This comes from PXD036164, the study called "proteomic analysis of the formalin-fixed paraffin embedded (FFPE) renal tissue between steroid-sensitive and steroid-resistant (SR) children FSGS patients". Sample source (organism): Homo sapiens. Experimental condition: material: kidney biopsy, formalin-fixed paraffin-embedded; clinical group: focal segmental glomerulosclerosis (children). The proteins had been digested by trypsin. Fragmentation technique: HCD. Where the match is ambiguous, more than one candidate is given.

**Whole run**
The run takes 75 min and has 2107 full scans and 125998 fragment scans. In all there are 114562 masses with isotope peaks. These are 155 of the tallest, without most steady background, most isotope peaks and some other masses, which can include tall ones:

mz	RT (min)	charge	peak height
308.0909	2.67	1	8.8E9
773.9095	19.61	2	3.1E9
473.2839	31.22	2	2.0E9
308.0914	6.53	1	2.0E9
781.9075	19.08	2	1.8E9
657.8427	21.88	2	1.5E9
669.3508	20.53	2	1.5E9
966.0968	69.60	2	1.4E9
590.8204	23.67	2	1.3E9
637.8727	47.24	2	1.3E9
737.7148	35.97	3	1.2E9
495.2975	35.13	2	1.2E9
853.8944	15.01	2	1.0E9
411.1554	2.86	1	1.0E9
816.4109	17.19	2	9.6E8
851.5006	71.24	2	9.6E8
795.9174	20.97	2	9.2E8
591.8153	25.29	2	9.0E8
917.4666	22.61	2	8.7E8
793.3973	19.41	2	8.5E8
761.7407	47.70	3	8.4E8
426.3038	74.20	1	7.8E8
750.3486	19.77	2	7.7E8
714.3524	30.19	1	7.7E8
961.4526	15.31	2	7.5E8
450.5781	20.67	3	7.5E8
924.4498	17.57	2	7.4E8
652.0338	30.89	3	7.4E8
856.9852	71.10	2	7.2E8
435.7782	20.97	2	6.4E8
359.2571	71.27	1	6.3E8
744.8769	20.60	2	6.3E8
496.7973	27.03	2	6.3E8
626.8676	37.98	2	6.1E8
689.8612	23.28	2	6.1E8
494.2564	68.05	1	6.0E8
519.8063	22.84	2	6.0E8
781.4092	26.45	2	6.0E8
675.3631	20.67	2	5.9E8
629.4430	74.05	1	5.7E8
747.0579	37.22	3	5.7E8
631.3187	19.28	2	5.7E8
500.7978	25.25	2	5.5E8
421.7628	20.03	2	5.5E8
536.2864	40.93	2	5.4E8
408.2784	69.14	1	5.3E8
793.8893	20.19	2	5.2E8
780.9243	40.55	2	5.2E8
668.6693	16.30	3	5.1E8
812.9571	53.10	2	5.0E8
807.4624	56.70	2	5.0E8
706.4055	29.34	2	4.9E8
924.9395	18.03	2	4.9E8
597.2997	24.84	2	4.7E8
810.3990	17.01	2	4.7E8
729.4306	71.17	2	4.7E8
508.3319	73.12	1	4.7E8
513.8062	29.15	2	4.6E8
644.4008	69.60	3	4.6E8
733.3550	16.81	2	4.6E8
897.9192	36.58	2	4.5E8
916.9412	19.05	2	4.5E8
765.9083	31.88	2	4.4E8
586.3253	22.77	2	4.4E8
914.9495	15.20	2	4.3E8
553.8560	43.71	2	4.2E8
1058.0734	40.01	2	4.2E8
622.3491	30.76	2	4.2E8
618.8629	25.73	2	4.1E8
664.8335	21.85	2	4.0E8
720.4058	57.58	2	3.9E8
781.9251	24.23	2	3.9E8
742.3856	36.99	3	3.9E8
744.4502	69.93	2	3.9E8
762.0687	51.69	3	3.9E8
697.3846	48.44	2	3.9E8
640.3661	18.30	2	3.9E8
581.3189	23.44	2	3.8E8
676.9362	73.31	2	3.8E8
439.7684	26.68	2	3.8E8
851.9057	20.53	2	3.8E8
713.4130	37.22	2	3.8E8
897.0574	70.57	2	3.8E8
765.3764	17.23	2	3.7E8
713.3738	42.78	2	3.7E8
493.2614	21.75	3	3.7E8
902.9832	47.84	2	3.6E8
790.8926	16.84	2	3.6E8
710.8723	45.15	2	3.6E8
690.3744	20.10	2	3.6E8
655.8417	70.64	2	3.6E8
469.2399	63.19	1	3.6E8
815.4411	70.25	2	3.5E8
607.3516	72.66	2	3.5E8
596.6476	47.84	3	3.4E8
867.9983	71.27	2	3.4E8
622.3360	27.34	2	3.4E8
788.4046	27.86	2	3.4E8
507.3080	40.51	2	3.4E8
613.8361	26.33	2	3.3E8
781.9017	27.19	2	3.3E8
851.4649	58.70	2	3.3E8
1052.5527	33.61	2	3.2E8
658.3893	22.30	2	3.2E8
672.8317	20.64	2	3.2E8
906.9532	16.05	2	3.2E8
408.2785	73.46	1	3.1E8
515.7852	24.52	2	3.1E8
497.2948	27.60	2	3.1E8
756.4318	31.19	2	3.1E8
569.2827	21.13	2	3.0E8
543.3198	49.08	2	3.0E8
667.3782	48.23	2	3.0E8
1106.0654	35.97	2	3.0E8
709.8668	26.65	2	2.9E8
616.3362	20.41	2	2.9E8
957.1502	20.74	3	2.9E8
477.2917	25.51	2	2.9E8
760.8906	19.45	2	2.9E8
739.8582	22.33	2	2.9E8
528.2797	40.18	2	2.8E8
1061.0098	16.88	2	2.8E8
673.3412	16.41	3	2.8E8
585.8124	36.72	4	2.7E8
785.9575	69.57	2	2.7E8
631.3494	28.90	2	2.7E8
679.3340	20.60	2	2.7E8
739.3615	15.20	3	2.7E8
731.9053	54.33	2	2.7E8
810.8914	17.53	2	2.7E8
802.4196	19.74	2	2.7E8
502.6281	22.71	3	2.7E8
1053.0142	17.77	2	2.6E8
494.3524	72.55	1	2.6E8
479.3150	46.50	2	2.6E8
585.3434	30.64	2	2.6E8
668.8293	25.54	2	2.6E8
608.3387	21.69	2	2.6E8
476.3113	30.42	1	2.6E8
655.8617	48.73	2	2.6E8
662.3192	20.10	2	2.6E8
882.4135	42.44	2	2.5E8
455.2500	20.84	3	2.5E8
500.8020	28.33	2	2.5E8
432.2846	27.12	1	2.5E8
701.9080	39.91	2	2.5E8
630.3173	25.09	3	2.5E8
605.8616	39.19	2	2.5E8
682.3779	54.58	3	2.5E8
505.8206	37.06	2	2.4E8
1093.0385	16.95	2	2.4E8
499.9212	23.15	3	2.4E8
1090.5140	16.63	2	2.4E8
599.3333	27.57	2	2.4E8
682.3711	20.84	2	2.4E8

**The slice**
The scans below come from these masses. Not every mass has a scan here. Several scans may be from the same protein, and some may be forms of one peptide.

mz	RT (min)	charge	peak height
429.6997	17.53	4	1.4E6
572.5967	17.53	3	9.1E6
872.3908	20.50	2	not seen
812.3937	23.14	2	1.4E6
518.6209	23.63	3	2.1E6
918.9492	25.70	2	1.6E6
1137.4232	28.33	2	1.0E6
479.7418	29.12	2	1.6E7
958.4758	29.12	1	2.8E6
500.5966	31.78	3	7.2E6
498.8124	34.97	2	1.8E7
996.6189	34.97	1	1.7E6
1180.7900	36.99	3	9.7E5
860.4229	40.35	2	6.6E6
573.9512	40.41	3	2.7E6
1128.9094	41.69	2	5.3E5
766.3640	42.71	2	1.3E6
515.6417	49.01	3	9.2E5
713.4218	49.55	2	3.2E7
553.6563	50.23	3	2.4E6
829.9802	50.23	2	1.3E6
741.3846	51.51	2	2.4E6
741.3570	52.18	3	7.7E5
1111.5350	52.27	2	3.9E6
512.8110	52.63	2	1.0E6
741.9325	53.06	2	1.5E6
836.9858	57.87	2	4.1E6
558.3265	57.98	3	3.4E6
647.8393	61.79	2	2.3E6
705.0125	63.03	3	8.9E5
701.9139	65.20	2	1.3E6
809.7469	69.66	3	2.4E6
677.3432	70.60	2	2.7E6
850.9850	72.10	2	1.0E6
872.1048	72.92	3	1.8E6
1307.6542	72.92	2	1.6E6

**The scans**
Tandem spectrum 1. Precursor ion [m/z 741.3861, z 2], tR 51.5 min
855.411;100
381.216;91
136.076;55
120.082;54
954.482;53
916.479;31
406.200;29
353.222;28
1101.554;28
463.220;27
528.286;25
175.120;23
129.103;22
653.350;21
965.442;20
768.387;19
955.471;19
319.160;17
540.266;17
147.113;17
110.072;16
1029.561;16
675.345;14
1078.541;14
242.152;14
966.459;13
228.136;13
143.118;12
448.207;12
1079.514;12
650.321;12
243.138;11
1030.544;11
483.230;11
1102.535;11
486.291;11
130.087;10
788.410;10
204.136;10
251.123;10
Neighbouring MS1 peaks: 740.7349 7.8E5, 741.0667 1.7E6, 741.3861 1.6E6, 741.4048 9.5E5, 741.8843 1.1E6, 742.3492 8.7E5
Top hit: LD(-18.01)GLFVSDLNGGHR
Reliability: 85%
Alternatives: something unlisted 15%
Protein: Low-density lipoprotein receptor-related protein 2 (LRP2, P98164)
Matched peaks: {"110.07": "imm(H)", "120.08": "imm(F)", "175.12": "y1", "228.14": "LN internal", "353.22": "a4", "381.22": "b4", "528.29": "b5", "540.27": "y5", "653.35": "y6", "768.39": "y7", "855.41": "y8", "954.48": "y9", "1101.55": "y10"}

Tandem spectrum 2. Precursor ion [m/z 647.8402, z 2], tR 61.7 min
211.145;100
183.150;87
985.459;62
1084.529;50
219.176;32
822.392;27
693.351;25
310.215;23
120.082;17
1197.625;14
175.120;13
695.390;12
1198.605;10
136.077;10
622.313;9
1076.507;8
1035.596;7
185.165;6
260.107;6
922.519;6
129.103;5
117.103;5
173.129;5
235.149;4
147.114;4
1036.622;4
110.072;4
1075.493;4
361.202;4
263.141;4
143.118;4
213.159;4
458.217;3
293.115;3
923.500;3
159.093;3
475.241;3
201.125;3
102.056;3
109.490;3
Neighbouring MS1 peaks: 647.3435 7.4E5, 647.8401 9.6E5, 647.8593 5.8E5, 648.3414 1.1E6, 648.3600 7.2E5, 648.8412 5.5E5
Top hit: VPLMEHDNIAR
Reliability: 70%
Alternatives: something unlisted 30%
Protein: Bone morphogenetic protein receptor type-2 (BMPR2, Q13873), if the peptide is right
Matched peaks: {"102.06": "imm(E)", "110.07": "imm(H)", "175.12": "y1", "310.22": "b3", "822.39": "b7", "985.46": "y8"}

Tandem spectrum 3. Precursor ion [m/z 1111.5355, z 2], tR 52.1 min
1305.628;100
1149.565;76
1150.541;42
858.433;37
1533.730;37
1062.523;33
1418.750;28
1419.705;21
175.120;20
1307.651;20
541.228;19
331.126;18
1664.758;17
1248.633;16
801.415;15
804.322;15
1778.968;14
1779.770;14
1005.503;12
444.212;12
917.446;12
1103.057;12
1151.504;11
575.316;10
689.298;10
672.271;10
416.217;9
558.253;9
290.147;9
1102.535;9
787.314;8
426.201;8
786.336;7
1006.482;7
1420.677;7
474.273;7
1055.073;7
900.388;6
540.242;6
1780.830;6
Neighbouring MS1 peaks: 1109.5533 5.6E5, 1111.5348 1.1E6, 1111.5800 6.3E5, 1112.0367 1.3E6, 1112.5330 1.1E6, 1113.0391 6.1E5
Top hit: SGADLNMDIGVSGFGPETAIDR
Reliability: 99%
Alternatives: n/a
Protein: Low-density lipoprotein receptor-related protein 2 (LRP2, P98164)
Matched peaks: {"175.12": "y1", "290.15": "y2", "331.13": "b4", "416.22": "a5", "426.20": "b5-18", "444.21": "b5", "474.27": "y4", "540.24": "b6-18", "541.23": "b6-17", "558.25": "b6", "575.32": "y5", "672.27": "b7-17", "689.30": "b7", "801.42": "y7", "804.32": "b8", "858.43": "y8", "900.39": "b9-17", "1005.50": "y9", "1062.52": "y10", "1102.54": "precursor-18^2", "1149.57": "y11", "1248.63": "y12", "1305.63": "y13", "1418.75": "y14"}

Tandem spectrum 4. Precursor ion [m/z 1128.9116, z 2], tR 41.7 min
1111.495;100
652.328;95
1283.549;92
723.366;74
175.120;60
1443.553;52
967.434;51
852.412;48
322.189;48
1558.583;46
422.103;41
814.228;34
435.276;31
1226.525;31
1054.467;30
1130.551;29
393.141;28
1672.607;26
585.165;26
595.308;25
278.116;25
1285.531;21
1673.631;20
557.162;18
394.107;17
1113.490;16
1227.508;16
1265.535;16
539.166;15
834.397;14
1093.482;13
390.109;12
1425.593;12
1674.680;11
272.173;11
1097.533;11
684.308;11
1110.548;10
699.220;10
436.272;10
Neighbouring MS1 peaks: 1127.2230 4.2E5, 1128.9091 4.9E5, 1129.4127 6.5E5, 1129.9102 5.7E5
Top hit: C(+39.99)DYYNDC(+57.02)GDGSDEAGC(+57.02)LFR
Reliability: 70%
Alternatives: something unlisted 30%
Protein: Low-density lipoprotein receptor-related protein 2 (LRP2, P98164), if the peptide is right
Matched peaks: {"175.12": "y1", "278.12": "YN internal", "322.19": "y2", "390.11": "NDC(+57.02) internal", "393.14": "YND internal", "394.11": "a3", "422.10": "b3", "435.28": "y3", "585.17": "b4", "595.31": "y4", "652.33": "y5", "699.22": "b5", "723.37": "y6", "814.23": "b6", "834.40": "y7-18", "852.41": "y7", "967.43": "y8", "1054.47": "y9", "1093.48": "y10-18", "1111.50": "y10", "1226.53": "y11", "1265.54": "y12-18", "1283.55": "y12", "1443.55": "y13", "1558.58": "y14", "1672.61": "y15"}

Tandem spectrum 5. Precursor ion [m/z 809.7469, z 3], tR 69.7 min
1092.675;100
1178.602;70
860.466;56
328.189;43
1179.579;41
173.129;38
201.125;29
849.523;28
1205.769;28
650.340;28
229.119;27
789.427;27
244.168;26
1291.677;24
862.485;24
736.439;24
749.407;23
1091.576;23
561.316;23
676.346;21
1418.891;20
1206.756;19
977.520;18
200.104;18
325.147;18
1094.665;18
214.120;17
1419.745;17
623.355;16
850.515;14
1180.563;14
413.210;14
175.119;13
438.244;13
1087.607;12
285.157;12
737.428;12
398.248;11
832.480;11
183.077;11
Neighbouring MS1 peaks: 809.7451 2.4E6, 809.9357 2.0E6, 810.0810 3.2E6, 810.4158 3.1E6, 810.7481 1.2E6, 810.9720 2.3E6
Top hit: TVFASISM(+15.99)VGPSM(+15.99)NLALDWISR
Reliability: 90%
Alternatives: n/a
Protein: Low-density lipoprotein receptor-related protein 2 (LRP2, P98164)
Matched peaks: {"173.13": "a2", "175.12": "y1", "201.13": "b2", "561.32": "y4", "676.35": "y5", "789.43": "y6", "860.47": "y7"}

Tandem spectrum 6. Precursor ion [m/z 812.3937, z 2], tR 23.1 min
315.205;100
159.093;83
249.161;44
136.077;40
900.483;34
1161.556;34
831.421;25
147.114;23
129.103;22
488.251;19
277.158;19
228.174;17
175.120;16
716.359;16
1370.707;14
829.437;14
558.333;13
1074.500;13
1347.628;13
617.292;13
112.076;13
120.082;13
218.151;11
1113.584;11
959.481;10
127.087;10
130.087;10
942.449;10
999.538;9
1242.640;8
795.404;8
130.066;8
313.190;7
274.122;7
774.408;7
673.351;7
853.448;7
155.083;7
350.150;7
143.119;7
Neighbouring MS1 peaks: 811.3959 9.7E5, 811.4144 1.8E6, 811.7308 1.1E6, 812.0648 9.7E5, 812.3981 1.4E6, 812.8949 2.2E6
Top hit: LYWSDQGTDSGVPAK
Reliability: 99%
Alternatives: n/a
Protein: Low-density lipoprotein receptor-related protein 2 (LRP2, P98164)
Matched peaks: {"129.10": "y1-18", "130.09": "y1-17", "136.08": "imm(Y)", "147.11": "y1", "159.09": "imm(W)", "218.15": "y2", "249.16": "a2", "274.12": "WS internal", "277.16": "b2", "315.21": "y3", "350.15": "YW internal", "558.33": "y6", "673.35": "y7", "774.41": "y8", "831.42": "y9", "942.45": "y10-17", "959.48": "y10", "1074.50": "y11", "1161.56": "y12", "1347.63": "y13"}

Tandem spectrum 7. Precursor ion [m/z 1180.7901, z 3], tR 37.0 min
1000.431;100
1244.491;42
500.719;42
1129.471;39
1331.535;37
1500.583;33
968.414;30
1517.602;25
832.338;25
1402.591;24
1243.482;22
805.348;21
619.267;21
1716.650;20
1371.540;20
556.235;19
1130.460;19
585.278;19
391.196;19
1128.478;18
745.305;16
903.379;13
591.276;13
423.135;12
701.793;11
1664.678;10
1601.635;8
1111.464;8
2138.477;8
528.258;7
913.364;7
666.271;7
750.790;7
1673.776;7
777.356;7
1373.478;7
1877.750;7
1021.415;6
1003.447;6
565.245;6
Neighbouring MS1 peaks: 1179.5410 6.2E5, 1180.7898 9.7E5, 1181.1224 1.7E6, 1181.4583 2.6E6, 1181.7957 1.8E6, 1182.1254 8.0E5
Top hit: C(+57.02)IPQ(-17.03)HWYC(+57.02)DQETDC(+57.02)FDASDEPASC(+57.02)GHSER
Reliability: 70%
Alternatives: something unlisted 30%
Protein: Low-density lipoprotein receptor-related protein 2 (LRP2, P98164), if the peptide is right
Matched peaks: {"391.20": "y3", "423.14": "DC(+57.02)F internal", "500.72": "y9^2", "528.26": "y4", "556.24": "y10-18^2", "565.25": "y10^2", "585.28": "y5", "591.28": "a5", "619.27": "b5", "666.27": "y12^2", "701.79": "y13^2", "745.31": "y6", "750.79": "b11^2", "777.36": "a6", "805.35": "b6", "832.34": "y7", "903.38": "y8", "968.41": "b7", "1000.43": "y9", "1111.46": "y10-18", "1129.47": "y10", "1243.48": "b9", "1244.49": "y11", "1331.54": "y12", "1371.54": "b10", "1402.59": "y13", "1500.58": "b11", "1517.60": "y14", "1601.64": "b12", "1664.68": "y15", "1716.65": "b13"}

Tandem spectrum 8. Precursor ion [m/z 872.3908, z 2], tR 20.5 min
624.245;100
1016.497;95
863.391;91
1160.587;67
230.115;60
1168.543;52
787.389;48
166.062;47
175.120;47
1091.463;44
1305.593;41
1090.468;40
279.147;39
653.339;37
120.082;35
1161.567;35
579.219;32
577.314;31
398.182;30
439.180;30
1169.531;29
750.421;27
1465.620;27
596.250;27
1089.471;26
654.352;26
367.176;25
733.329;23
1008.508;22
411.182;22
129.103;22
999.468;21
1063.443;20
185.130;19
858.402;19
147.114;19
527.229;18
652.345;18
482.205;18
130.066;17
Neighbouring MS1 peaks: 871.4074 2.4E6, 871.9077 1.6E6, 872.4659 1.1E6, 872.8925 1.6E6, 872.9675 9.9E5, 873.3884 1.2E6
Top hit: (+27.99)-HLC(+57.02)HC(+57.02)EEGYILER
Reliability: 80%
Alternatives: something unlisted 20%
Protein: Low-density lipoprotein receptor-related protein 2 (LRP2, P98164), if the peptide is right
Matched peaks: {"166.06": "b1", "175.12": "y1", "279.15": "b2", "411.18": "a3", "439.18": "b3", "733.33": "y11^2", "750.42": "y6", "863.39": "precursor-18^2", "1008.51": "y8", "1168.54": "y9", "1305.59": "y10", "1465.62": "y11"}

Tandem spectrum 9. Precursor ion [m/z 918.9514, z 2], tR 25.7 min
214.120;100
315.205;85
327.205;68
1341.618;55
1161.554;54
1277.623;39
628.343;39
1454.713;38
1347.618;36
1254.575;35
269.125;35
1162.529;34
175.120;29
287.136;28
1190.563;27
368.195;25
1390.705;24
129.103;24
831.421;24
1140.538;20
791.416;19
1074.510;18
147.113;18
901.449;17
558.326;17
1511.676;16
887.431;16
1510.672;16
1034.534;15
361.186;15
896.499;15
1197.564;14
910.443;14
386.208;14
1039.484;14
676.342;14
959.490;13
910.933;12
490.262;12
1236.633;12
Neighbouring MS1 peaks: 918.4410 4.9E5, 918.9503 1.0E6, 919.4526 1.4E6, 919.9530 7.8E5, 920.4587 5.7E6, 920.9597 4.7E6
Compared with scan 6, the neutral mass is about 213.12 Da heavier. Shared peaks include that scan's y1, y3, y6, y9, y10, y11, y12 and y13. Shifted by that mass: that scan's b2 to 490.26 (b4 here).
Top hit: GK(+27.99)LYWSDQGTDSGVPAK
Reliability: 65%
Alternatives: (+27.99)-GKLYWSDQGTDSGVPAK 25%
These differ only in where the modification sits.
Protein: Low-density lipoprotein receptor-related protein 2 (LRP2, P98164)
Matched peaks (best match): {"129.10": "y1-18", "147.11": "y1", "214.12": "b2", "269.13": "QGT-18 internal", "287.14": "QGT internal", "315.21": "y3", "327.21": "b3", "490.26": "b4", "558.33": "y6", "676.34": "b5", "831.42": "y9", "910.44": "precursor-17^2", "959.49": "y10", "1074.51": "y11", "1161.55": "y12", "1347.62": "y13", "1510.67": "y14", "1511.68": "y14 iso1"}

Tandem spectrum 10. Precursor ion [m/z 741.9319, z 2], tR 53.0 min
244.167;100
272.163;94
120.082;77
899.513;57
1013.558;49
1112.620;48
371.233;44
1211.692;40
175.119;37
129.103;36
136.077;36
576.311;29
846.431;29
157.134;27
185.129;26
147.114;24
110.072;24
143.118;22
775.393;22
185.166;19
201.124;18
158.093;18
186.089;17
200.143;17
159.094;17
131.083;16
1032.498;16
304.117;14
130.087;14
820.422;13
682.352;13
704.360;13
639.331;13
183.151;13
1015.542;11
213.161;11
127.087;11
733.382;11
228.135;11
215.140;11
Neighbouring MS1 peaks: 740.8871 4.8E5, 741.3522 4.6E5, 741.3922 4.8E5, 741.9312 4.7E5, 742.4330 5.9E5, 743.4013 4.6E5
Top hit: none found

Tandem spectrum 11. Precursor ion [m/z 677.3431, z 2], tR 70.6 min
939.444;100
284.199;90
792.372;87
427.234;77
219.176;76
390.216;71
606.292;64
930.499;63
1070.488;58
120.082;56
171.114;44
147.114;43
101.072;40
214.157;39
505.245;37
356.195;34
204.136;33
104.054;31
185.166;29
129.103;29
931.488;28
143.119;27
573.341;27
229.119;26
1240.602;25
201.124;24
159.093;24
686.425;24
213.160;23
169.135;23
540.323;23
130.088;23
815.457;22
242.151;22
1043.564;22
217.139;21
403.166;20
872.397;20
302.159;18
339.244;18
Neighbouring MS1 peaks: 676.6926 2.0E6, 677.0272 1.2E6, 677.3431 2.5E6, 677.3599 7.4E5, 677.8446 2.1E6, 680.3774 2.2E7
Top hit: LGLMFWTDWGK
Reliability: 99%
Alternatives: n/a
Protein: Low-density lipoprotein receptor-related protein 2 (LRP2, P98164)
Matched peaks: {"104.05": "imm(M)", "120.08": "imm(F)", "129.10": "y1-18", "130.09": "y1-17", "143.12": "a2", "147.11": "y1", "159.09": "imm(W)", "171.11": "b2", "204.14": "y2", "284.20": "b3", "390.22": "y3", "403.17": "WTD internal", "505.25": "y4", "606.29": "y5", "792.37": "y6", "939.44": "y7", "1070.49": "y8", "1240.60": "y10"}

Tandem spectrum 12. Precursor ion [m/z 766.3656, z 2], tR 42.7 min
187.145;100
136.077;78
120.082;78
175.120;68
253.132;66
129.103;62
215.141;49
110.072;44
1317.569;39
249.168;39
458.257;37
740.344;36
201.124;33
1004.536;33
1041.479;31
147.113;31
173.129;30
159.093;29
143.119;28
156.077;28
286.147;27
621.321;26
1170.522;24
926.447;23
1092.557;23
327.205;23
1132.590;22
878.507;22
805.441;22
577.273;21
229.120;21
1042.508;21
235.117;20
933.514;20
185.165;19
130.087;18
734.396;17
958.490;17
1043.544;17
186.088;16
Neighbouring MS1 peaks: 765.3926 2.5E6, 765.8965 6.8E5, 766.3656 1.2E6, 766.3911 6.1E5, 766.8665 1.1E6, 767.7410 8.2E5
Top hit: TLFEDSVYWTDR
Reliability: 99%
Alternatives: n/a
Protein: Low-density lipoprotein receptor-related protein 2 (LRP2, P98164)
Matched peaks: {"120.08": "imm(F)", "136.08": "imm(Y)", "159.09": "imm(W)", "175.12": "y1", "187.15": "a2", "215.14": "b2", "577.27": "y4", "740.34": "y5", "926.45": "y7", "1041.48": "y8", "1170.52": "y9", "1317.57": "y10"}

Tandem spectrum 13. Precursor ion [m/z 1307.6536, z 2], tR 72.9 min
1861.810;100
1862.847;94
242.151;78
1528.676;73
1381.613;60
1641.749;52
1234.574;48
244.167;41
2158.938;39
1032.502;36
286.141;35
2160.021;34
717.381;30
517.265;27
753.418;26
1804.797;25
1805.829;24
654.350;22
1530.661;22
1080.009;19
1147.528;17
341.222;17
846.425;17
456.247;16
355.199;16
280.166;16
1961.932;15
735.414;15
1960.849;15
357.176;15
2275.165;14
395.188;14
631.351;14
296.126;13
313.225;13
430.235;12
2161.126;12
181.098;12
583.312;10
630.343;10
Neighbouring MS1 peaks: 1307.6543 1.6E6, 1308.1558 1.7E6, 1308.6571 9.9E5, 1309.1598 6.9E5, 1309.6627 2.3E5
Top hit: GIAVDPTVGYLFFSDWESLSGEPK
Reliability: 99%
Alternatives: n/a
Protein: Low-density lipoprotein receptor-related protein 2 (LRP2, P98164)
Matched peaks: {"242.15": "b3", "244.17": "y2", "286.14": "AVD internal", "313.23": "a4", "341.22": "b4", "355.20": "y3-18", "430.24": "y4", "456.25": "b5", "517.27": "y5", "630.34": "y6", "631.35": "PTVGYL internal", "654.35": "b7", "717.38": "y7", "735.41": "b8-18", "753.42": "b8", "846.43": "y8", "1032.50": "y9", "1080.01": "y19^2", "1147.53": "y10", "1234.57": "y11", "1381.61": "y12", "1528.68": "y13"}

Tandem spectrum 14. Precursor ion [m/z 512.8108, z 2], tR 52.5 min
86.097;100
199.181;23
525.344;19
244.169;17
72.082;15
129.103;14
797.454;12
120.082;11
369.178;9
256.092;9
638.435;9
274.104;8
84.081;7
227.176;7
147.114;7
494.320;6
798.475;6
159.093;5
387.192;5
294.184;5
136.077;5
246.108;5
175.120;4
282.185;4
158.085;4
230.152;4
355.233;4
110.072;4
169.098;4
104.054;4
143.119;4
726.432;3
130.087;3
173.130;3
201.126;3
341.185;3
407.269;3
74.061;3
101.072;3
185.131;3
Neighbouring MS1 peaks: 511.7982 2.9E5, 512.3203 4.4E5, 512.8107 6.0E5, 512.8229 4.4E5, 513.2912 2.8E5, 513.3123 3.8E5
Top hit: (+27.99)-TGSLLPALPK
Reliability: 90%
Alternatives: n/a
Protein: Low-density lipoprotein receptor-related protein 2 (LRP2, P98164)
Matched peaks: {"74.06": "imm(T)", "84.08": "imm(K-17)", "86.10": "imm(L/I)", "129.10": "y1-18", "130.09": "y1-17", "147.11": "y1", "169.10": "PA internal", "173.13": "SL-28 internal", "185.13": "AL internal", "199.18": "LL-28 internal", "201.13": "SL internal", "227.18": "LL internal", "244.17": "y2", "246.11": "a3", "256.09": "b3-18", "274.10": "b3", "282.19": "LPA internal", "369.18": "b4-18", "387.19": "b4", "525.34": "y5", "638.44": "y6"}

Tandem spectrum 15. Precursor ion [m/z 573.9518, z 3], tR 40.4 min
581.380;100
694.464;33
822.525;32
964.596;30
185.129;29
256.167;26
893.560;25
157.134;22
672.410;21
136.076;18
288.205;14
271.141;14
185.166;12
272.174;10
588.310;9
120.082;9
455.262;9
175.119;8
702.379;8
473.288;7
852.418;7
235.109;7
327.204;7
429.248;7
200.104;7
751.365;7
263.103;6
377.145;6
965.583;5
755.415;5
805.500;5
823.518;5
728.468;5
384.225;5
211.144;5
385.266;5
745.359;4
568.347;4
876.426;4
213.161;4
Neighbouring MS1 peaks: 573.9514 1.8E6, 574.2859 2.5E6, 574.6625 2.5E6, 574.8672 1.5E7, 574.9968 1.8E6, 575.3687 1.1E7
Top hit: FDYIETVTYDGIQR
Reliability: 90%
Alternatives: n/a
Protein: Low-density lipoprotein receptor-related protein 2 (LRP2, P98164)
Matched peaks: {"120.08": "imm(F)", "136.08": "imm(Y)", "175.12": "y1", "235.11": "a2", "263.10": "b2", "473.29": "y4", "588.31": "y5", "751.37": "y6", "852.42": "y7"}
Looks chimeric with: ALAAQLPVLPR, charge 2, m/z 574.87; its peaks: b2 185.13, b3 256.17, y2 272.17, b4 327.20, b5 455.26, b6 568.35, y5 581.38, y6 694.46, y8 893.56, y9 964.60

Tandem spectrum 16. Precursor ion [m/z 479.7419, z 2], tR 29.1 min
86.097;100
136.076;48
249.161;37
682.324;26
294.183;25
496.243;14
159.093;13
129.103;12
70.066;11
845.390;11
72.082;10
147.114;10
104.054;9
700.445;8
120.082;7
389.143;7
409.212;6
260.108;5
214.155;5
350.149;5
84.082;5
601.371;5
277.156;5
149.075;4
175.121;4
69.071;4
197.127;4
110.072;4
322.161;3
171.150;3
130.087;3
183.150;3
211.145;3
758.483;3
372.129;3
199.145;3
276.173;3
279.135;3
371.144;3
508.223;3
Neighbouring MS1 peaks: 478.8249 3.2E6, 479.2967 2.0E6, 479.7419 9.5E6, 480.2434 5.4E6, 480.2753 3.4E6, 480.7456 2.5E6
Top hit: IYWSDFK
Reliability: 99%
Alternatives: n/a
Protein: Low-density lipoprotein receptor-related protein 2 (LRP2, P98164)
Matched peaks: {"84.08": "imm(K-17)", "86.10": "imm(L/I)", "120.08": "imm(F)", "129.10": "y1-18", "130.09": "y1-17", "136.08": "imm(Y)", "147.11": "y1", "159.09": "imm(W)", "249.16": "a2", "276.17": "y2-18", "277.16": "b2", "294.18": "y2", "350.15": "YW internal", "409.21": "y3", "496.24": "y4", "682.32": "y5", "845.39": "y6"}

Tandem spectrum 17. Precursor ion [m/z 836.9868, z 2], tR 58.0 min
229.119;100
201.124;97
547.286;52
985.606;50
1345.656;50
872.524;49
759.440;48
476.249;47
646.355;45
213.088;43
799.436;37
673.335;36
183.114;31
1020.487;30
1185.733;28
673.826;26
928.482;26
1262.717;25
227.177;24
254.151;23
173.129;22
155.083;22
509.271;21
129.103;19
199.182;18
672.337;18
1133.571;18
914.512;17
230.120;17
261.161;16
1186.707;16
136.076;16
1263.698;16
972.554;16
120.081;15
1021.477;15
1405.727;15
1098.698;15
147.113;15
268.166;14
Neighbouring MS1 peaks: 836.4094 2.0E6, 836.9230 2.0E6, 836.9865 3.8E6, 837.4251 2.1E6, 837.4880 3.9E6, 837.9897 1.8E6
Top hit: VTASESLLLLVASQNK
Reliability: 99%
Alternatives: n/a
Protein: Low-density lipoprotein receptor-related protein 2 (LRP2, P98164)
Matched peaks: {"129.10": "y1-18", "147.11": "y1", "173.13": "a2", "183.11": "b2-18", "199.18": "LL-28 internal", "201.12": "b2", "227.18": "LL internal", "254.15": "b3-18", "476.25": "y4", "547.29": "y5", "646.36": "y6", "759.44": "y7", "872.52": "y8", "985.61": "y9", "1098.70": "y10", "1185.73": "y11"}
Looks chimeric with: DLVPDLSNFYAQYK, charge 2, m/z 836.92; its peaks: b2 229.12, y4 509.27, y5 672.34, y8 1020.49, y9 1133.57, y11 1345.66

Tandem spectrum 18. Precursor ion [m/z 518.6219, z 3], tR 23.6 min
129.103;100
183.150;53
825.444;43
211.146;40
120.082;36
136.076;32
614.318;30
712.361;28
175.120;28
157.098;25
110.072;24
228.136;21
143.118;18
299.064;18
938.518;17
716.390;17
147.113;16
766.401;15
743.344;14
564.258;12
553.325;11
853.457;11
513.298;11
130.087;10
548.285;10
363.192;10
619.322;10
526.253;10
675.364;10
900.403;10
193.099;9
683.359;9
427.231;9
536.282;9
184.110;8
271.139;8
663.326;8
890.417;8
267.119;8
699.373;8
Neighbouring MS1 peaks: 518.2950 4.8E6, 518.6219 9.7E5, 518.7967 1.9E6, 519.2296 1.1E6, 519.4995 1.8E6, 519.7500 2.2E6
Top hit: GVAVGVAFHYHLQR
Reliability: 99%
Alternatives: n/a
Protein: Low-density lipoprotein receptor-related protein 2 (LRP2, P98164)
Matched peaks: {"110.07": "imm(H)", "120.08": "imm(F)", "129.10": "a2", "136.08": "imm(Y)", "157.10": "b2", "175.12": "y1", "228.14": "b3", "427.23": "y6^2", "536.28": "y8^2", "553.33": "y4", "699.37": "y12^2", "716.39": "y5", "853.46": "y6"}

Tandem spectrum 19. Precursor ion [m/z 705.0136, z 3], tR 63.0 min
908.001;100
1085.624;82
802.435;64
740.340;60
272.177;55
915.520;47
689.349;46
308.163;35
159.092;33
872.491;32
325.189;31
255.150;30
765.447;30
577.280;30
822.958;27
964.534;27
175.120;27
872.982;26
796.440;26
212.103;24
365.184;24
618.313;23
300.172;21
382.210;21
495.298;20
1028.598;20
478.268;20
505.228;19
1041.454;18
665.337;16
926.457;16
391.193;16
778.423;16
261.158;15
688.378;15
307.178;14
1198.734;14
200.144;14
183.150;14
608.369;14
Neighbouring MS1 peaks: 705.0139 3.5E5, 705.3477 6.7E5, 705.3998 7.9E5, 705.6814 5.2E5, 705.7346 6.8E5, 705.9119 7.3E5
Against scan 12, the neutral mass is about 581.30 Da heavier. The peaks in common include that scan's y1, y4 and y5. Moved by the same mass: that scan's b2 to 796.44 (b7 here).
Top hit: HPYALTLFEDSVYWTDR
Reliability: 90%
Alternatives: n/a
Protein: Low-density lipoprotein receptor-related protein 2 (LRP2, P98164)
Matched peaks: {"159.09": "imm(W)", "175.12": "y1", "391.19": "y3", "577.28": "y4", "665.34": "b6-18", "740.34": "y5", "778.42": "b7-18", "796.44": "b7", "1041.45": "y8"}
Looks chimeric with: NPLGLIIALDENK, charge 2, m/z 705.41; its peaks: b2 212.10, y2 261.16, b3 325.19, b4 382.21, b5 495.30, y4 505.23, y5 618.31, y6 689.35, y7 802.44, y8 915.52, y9 1028.60, y10 1085.62

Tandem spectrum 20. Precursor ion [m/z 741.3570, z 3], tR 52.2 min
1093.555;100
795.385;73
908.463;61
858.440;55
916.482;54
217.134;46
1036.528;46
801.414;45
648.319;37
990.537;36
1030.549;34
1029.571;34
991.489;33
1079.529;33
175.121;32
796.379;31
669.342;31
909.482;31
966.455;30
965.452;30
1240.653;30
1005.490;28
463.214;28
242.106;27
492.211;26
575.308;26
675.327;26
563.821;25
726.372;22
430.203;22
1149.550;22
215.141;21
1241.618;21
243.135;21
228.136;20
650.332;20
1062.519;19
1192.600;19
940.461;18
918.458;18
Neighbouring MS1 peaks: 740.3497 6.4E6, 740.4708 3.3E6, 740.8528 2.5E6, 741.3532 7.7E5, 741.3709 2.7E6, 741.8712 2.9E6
Same neutral mass as scan 3, in a different charge state and at about the same time. Recurring here: scan 3's y1, y5, y7, y8, y9, y10 and y11.
Top hit: SGADLNMDIGVSGFGPETAIDR
Reliability: 90%
Alternatives: n/a
Protein: Low-density lipoprotein receptor-related protein 2 (LRP2, P98164)
Matched peaks: {"175.12": "y1", "575.31": "y5", "801.41": "y7", "858.44": "y8", "1005.49": "y9", "1062.52": "y10", "1149.55": "y11"}

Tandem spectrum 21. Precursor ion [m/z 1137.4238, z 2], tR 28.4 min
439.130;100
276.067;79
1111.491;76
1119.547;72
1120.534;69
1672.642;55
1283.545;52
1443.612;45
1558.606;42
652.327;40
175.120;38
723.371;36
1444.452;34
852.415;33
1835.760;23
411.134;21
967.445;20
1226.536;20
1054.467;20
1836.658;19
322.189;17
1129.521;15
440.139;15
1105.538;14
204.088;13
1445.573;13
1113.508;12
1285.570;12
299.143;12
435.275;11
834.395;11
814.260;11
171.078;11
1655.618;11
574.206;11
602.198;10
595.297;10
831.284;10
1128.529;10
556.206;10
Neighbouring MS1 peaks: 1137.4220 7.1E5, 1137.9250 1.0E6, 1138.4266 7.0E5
Top hit: C(+57.02)DYYNDC(+57.02)GDGSDEAGC(+57.02)LFR
Reliability: 99%
Alternatives: n/a
Protein: Low-density lipoprotein receptor-related protein 2 (LRP2, P98164)
Matched peaks: {"175.12": "y1", "276.07": "b2", "322.19": "y2", "411.13": "a3", "435.28": "y3", "439.13": "b3", "556.21": "DYYN internal", "595.30": "y4", "602.20": "b4", "652.33": "y5", "723.37": "y6", "834.40": "y7-18", "852.42": "y7", "967.45": "y8", "1054.47": "y9", "1111.49": "y10", "1226.54": "y11", "1283.55": "y12", "1558.61": "y14", "1655.62": "y15-17", "1672.64": "y15"}

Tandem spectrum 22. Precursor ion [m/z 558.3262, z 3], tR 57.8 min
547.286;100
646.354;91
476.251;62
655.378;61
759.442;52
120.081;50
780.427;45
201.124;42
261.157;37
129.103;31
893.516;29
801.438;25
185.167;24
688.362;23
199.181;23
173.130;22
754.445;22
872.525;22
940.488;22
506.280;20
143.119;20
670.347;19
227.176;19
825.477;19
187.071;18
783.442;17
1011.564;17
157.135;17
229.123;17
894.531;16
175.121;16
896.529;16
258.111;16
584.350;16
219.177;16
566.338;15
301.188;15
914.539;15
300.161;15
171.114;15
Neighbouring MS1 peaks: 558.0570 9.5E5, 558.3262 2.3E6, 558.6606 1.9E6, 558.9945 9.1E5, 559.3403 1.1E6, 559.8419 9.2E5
The same neutral mass as scan 17, at another charge and at about the same time. Recurring here: that scan's b2, y4, y5, y6, y7 and y8.
Top hit: VTASESLLLLVASQNK
Reliability: 99%
Alternatives: n/a
Protein: Low-density lipoprotein receptor-related protein 2 (LRP2, P98164)
Matched peaks: {"129.10": "y1-18", "143.12": "VA-28 internal", "171.11": "VA internal", "173.13": "a2", "199.18": "LL-28 internal", "201.12": "b2", "227.18": "LL internal", "261.16": "y2", "476.25": "y4", "547.29": "y5", "646.35": "y6", "670.35": "b7-18", "688.36": "b7", "759.44": "y7", "801.44": "b8", "872.53": "y8"}

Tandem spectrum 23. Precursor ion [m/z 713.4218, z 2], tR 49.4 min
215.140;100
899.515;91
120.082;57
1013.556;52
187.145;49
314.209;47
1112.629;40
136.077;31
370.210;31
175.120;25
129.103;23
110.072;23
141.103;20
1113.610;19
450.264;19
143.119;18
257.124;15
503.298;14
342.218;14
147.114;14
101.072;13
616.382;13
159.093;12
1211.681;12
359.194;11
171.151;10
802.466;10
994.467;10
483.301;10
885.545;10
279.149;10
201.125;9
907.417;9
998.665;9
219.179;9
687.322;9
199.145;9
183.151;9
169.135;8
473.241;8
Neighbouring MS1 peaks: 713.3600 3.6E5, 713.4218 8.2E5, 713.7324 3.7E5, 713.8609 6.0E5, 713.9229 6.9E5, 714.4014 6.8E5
Top hit: TLVVNPWLTQVR
Reliability: 99%
Alternatives: n/a
Protein: Low-density lipoprotein receptor-related protein 2 (LRP2, P98164)
Matched peaks: {"101.07": "imm(Q)", "159.09": "imm(W)", "171.15": "VV-28 internal", "175.12": "y1", "187.15": "a2", "199.15": "VV internal", "215.14": "b2", "314.21": "b3", "450.26": "y7^2", "503.30": "y4", "616.38": "y5", "802.47": "y6", "899.52": "y7", "1013.56": "y8", "1112.63": "y9"}

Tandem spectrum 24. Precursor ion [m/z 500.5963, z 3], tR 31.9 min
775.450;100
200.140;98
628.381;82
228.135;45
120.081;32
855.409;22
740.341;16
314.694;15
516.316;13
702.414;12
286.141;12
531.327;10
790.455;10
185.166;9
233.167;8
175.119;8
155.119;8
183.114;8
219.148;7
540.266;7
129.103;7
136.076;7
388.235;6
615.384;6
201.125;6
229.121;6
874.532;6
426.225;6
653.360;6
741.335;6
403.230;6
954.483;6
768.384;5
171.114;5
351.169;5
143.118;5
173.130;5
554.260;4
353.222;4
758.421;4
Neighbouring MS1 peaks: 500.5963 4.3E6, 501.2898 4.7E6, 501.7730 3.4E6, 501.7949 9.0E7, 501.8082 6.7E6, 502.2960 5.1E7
Compared with scan 1, this peptide measures about 18.01 Da heavier. Shared peaks include scan 1's y1, y5, y6, y7, y8 and y9.
Top hit: LDGLFVSDLNGGHR
Reliability: 99%
Alternatives: n/a
Protein: Low-density lipoprotein receptor-related protein 2 (LRP2, P98164)
Matched peaks: {"120.08": "imm(F)", "175.12": "y1", "201.13": "a2", "229.12": "b2", "286.14": "b3", "426.23": "y4", "540.27": "y5", "653.36": "y6", "768.38": "y7", "855.41": "y8", "954.48": "y9"}

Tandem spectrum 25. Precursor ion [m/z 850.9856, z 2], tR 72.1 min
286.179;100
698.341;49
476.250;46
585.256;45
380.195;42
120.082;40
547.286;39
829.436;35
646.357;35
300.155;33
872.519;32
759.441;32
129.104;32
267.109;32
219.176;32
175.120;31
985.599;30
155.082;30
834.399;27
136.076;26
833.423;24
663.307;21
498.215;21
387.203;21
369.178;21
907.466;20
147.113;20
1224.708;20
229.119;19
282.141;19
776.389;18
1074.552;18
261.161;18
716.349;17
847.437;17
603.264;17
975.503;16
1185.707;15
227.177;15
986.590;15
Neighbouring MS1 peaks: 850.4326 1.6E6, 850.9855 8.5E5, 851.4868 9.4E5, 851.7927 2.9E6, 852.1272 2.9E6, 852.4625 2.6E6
Against scan 17, this peptide measures about 28.00 Da heavier. Shared peaks include that scan's y1, y4, y5, y6, y7, y8, y9 and y11. Shifted by that mass: that scan's b2 to 229.12.
Top hit: (+27.99)-VTASESLLLLVASQNK
Reliability: 90%
Alternatives: n/a
Protein: Low-density lipoprotein receptor-related protein 2 (LRP2, P98164)
Matched peaks: {"129.10": "y1-18", "147.11": "y1", "227.18": "LL internal", "229.12": "b2", "261.16": "y2", "282.14": "b3-18", "300.16": "b3", "369.18": "b4-18", "476.25": "y4", "498.22": "b5-18", "547.29": "y5", "585.26": "b6-18", "603.26": "b6", "646.36": "y6", "698.34": "b7-18", "716.35": "b7", "759.44": "y7", "829.44": "b8", "872.52": "y8", "985.60": "y9", "1185.71": "y11"}

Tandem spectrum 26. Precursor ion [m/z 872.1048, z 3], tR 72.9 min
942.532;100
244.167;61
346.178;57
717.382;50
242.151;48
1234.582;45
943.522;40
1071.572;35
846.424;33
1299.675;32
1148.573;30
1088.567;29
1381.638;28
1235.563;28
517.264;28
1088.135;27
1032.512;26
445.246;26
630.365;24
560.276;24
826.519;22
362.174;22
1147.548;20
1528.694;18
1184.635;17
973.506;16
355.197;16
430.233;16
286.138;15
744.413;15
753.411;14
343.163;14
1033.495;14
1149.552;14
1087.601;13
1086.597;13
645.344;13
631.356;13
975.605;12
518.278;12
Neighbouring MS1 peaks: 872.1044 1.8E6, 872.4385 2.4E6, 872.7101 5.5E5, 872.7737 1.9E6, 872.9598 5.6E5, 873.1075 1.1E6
Same neutral mass as scan 13, in a different charge state and at about the same time. Recurring here: scan 13's y5, y7, y8, y9, y10, y11, y12 and y13.
Top hit: GIAVDPTVGYLFFSDWESLSGEPK
Reliability: 99%
Alternatives: n/a
Protein: Low-density lipoprotein receptor-related protein 2 (LRP2, P98164)
Matched peaks: {"242.15": "b3", "244.17": "y2", "355.20": "y3-18", "430.23": "y4", "517.26": "y5", "717.38": "y7", "753.41": "b8", "846.42": "y8", "973.51": "b10", "1032.51": "y9", "1086.60": "b11", "1087.60": "b11 iso1", "1147.55": "y10", "1234.58": "y11", "1381.64": "y12", "1528.69": "y13"}

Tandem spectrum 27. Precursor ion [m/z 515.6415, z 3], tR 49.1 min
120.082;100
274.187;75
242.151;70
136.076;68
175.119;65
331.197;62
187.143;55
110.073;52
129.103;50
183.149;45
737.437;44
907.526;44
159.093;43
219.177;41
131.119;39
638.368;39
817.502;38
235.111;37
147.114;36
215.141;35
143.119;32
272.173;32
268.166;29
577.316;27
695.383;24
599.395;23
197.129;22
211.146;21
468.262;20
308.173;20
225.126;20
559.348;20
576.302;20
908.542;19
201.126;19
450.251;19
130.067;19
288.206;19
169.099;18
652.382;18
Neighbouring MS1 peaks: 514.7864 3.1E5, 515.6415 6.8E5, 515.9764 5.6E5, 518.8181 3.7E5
Top hit: IQWPLGIVAVHPSK
Reliability: 99%
Alternatives: n/a
Protein: Low-density lipoprotein receptor-related protein 2 (LRP2, P98164)
Matched peaks: {"110.07": "imm(H)", "129.10": "y1-18", "147.11": "y1", "159.09": "imm(W)", "225.13": "b2-17", "242.15": "b2", "268.17": "PLG internal", "308.17": "AVH internal", "331.20": "y3", "450.25": "y4-18", "468.26": "y4", "559.35": "y11^2", "638.37": "b5", "652.38": "y12^2", "695.38": "b6", "737.44": "y7", "907.53": "b8"}

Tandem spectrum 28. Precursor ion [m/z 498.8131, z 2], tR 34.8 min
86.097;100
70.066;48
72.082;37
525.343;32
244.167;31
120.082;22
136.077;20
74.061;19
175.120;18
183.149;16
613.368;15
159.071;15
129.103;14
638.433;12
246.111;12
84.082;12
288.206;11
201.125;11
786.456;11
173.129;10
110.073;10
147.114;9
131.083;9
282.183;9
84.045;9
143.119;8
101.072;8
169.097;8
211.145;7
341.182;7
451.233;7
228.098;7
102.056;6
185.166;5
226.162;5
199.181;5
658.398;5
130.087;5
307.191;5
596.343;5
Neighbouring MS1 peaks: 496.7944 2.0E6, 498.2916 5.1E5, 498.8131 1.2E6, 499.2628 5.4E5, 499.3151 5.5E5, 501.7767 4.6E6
Compared with scan 14, this peptide measures about 28.00 Da lighter. Recurring here: that scan's y1, y2, y5 and y6. Moved by the same mass: scan 14's b3 to 246.11.
Top hit: TGSLLPALPK
Reliability: 99%
Alternatives: n/a
Protein: Low-density lipoprotein receptor-related protein 2 (LRP2, P98164)
Matched peaks: {"70.07": "imm(P)", "74.06": "a1", "84.08": "imm(K-17)", "86.10": "imm(L/I)", "129.10": "y1-18", "130.09": "y1-17", "131.08": "a2", "147.11": "y1", "169.10": "PA internal", "173.13": "SL-28 internal", "183.15": "LP-28 internal", "201.13": "SL internal", "211.15": "LP internal", "228.10": "b3-18", "244.17": "y2", "246.11": "b3", "282.18": "LPA internal", "341.18": "b4-18", "525.34": "y5", "638.43": "y6"}

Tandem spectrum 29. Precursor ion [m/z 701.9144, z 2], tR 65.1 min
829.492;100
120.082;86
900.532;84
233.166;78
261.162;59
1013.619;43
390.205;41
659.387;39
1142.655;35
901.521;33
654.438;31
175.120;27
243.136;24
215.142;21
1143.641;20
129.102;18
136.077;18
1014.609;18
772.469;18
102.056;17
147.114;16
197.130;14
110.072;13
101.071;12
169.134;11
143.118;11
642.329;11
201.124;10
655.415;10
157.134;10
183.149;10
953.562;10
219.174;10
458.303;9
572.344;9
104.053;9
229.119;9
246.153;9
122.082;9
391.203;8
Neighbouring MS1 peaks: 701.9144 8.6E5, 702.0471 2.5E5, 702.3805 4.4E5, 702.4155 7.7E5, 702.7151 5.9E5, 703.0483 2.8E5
Top hit: FLELAGLSNLVAR
Reliability: 99%
Alternatives: n/a
Protein: Lysosomal cobalamin transporter ABCD4 (ABCD4, O14678)
Matched peaks: {"102.06": "imm(E)", "120.08": "imm(F)", "175.12": "y1", "201.12": "LS internal", "215.14": "LE-28 internal", "233.17": "a2", "243.14": "LE internal", "246.15": "y2", "261.16": "b2", "390.21": "b3", "458.30": "y4", "572.34": "y5", "659.39": "y6", "772.47": "y7", "829.49": "y8", "900.53": "y9", "1013.62": "y10", "1142.66": "y11"}

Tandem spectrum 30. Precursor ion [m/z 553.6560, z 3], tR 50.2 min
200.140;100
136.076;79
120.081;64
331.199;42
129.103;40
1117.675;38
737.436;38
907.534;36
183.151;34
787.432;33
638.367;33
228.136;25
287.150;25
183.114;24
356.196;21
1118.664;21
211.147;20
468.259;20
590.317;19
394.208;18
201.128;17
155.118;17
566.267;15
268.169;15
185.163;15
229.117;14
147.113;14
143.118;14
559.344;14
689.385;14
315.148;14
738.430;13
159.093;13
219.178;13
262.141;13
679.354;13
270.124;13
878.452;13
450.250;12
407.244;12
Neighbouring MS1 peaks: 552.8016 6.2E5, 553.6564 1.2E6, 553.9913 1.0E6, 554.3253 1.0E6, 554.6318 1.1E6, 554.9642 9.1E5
Relative to scan 27, this peptide measures about 114.04 Da heavier. Recurring here: scan 27's y1, y3, y4, y7 and y11^2. Shifted by that mass: scan 27's b2 to 356.20 (b3 here).
Top hit: NIQWPLGIVAVHPSK
Reliability: 99%
Alternatives: n/a
Protein: Low-density lipoprotein receptor-related protein 2 (LRP2, P98164)
Matched peaks: {"129.10": "y1-18", "147.11": "y1", "159.09": "imm(W)", "183.15": "PL-28 internal", "200.14": "a2", "211.15": "PL internal", "228.14": "b2", "268.17": "PLG internal", "287.15": "QW-28 internal", "315.15": "QW internal", "331.20": "y3", "356.20": "b3", "407.24": "VAVH internal", "450.25": "y4-18", "468.26": "y4", "559.34": "y11^2", "638.37": "y6", "737.44": "y7", "907.53": "y9", "1117.68": "y11"}

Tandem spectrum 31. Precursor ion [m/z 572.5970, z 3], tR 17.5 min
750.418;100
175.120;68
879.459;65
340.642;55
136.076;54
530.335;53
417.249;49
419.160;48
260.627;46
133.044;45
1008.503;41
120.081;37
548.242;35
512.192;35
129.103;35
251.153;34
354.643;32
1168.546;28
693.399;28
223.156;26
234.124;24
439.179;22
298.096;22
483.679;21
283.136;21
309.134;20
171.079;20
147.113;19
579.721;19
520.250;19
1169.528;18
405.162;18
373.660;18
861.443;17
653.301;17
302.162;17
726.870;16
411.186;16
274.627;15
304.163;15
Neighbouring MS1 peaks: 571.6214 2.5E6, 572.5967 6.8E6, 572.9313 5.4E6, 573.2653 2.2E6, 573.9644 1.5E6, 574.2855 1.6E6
Top hit: HLC(+57.02)HC(+57.02)EEGYILER
Reliability: 99%
Alternatives: n/a
Protein: Low-density lipoprotein receptor-related protein 2 (LRP2, P98164)
Matched peaks: {"133.04": "imm(C(cam))", "136.08": "imm(Y)", "175.12": "y1", "223.16": "a2", "251.15": "b2", "274.63": "b4^2", "298.10": "C(+57.02)H internal", "304.16": "y2", "354.64": "b5^2", "411.19": "b3", "417.25": "y3", "419.16": "b6^2", "483.68": "b7^2", "512.19": "b8^2", "520.25": "a4", "530.34": "y4", "548.24": "b4", "653.30": "y10^2", "693.40": "y5", "750.42": "y6", "861.44": "y7-18", "879.46": "y7", "1008.50": "y8", "1168.55": "y9"}

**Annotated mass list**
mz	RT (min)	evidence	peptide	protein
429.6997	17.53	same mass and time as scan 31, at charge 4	HLC(+57.02)HC(+57.02)EEGYILER	LRP2
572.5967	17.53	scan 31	HLC(+57.02)HC(+57.02)EEGYILER	LRP2
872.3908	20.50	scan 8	(+27.99)-HLC(+57.02)HC(+57.02)EEGYILER (uncertain)	LRP2, if the peptide is right
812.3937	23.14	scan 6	LYWSDQGTDSGVPAK	LRP2
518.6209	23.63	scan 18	GVAVGVAFHYHLQR	LRP2
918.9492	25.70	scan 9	GK(+27.99)LYWSDQGTDSGVPAK (site uncertain)	LRP2
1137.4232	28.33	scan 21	C(+57.02)DYYNDC(+57.02)GDGSDEAGC(+57.02)LFR	LRP2
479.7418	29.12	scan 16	IYWSDFK	LRP2
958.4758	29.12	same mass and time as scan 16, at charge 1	IYWSDFK	LRP2
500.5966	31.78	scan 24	LDGLFVSDLNGGHR	LRP2
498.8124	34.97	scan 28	TGSLLPALPK	LRP2
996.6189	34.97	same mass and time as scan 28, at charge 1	TGSLLPALPK	LRP2
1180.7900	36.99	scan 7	C(+57.02)IPQ(-17.03)HWYC(+57.02)DQETDC(+57.02)FDASDEPASC(+57.02)GHSER (uncertain)	LRP2, if the peptide is right
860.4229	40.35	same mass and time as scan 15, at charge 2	FDYIETVTYDGIQR	LRP2
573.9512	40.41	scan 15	FDYIETVTYDGIQR	LRP2
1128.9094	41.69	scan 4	C(+39.99)DYYNDC(+57.02)GDGSDEAGC(+57.02)LFR (uncertain)	LRP2, if the peptide is right
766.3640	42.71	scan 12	TLFEDSVYWTDR	LRP2
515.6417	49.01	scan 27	IQWPLGIVAVHPSK	LRP2
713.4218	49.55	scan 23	TLVVNPWLTQVR	LRP2
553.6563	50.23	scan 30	NIQWPLGIVAVHPSK	LRP2
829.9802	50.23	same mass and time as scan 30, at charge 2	NIQWPLGIVAVHPSK	LRP2
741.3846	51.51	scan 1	LD(-18.01)GLFVSDLNGGHR	LRP2
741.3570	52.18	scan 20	SGADLNMDIGVSGFGPETAIDR	LRP2
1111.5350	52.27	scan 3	SGADLNMDIGVSGFGPETAIDR	LRP2
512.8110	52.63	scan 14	(+27.99)-TGSLLPALPK	LRP2
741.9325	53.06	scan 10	unknown	-
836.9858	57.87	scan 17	VTASESLLLLVASQNK	LRP2
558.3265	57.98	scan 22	VTASESLLLLVASQNK	LRP2
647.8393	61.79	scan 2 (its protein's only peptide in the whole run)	VPLMEHDNIAR (uncertain)	BMPR2, if the peptide is right (rests on one peptide)
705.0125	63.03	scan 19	HPYALTLFEDSVYWTDR	LRP2
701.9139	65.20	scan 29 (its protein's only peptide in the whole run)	FLELAGLSNLVAR	ABCD4 (rests on one peptide)
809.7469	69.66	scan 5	TVFASISM(+15.99)VGPSM(+15.99)NLALDWISR	LRP2
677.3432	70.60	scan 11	LGLMFWTDWGK	LRP2
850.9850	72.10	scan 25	(+27.99)-VTASESLLLLVASQNK	LRP2
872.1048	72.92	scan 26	GIAVDPTVGYLFFSDWESLSGEPK	LRP2
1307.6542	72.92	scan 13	GIAVDPTVGYLFFSDWESLSGEPK	LRP2

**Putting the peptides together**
- Scans 1, 3, 5, 6, 9, 11, 12, 13, 14, 15, 16, 17, 18, 19, 20, 21, 22, 23, 24, 25, 26, 27, 28, 30 and 31: 19 peptides of Low-density lipoprotein receptor-related protein 2 (LRP2, P98164). These scans cover residues 369-381, 424-437, 514-537, 578-591, 1430-1445, 1644-1660, 1682-1696, 1812-1833, 1883-1899, 2760-2778, 3291-3304, 4196-4206, 4244-4250, 4308-4319, 4451-4460 and 4481-4502 of its 4655 residues. Scans 4, 7 and 8 may belong here too.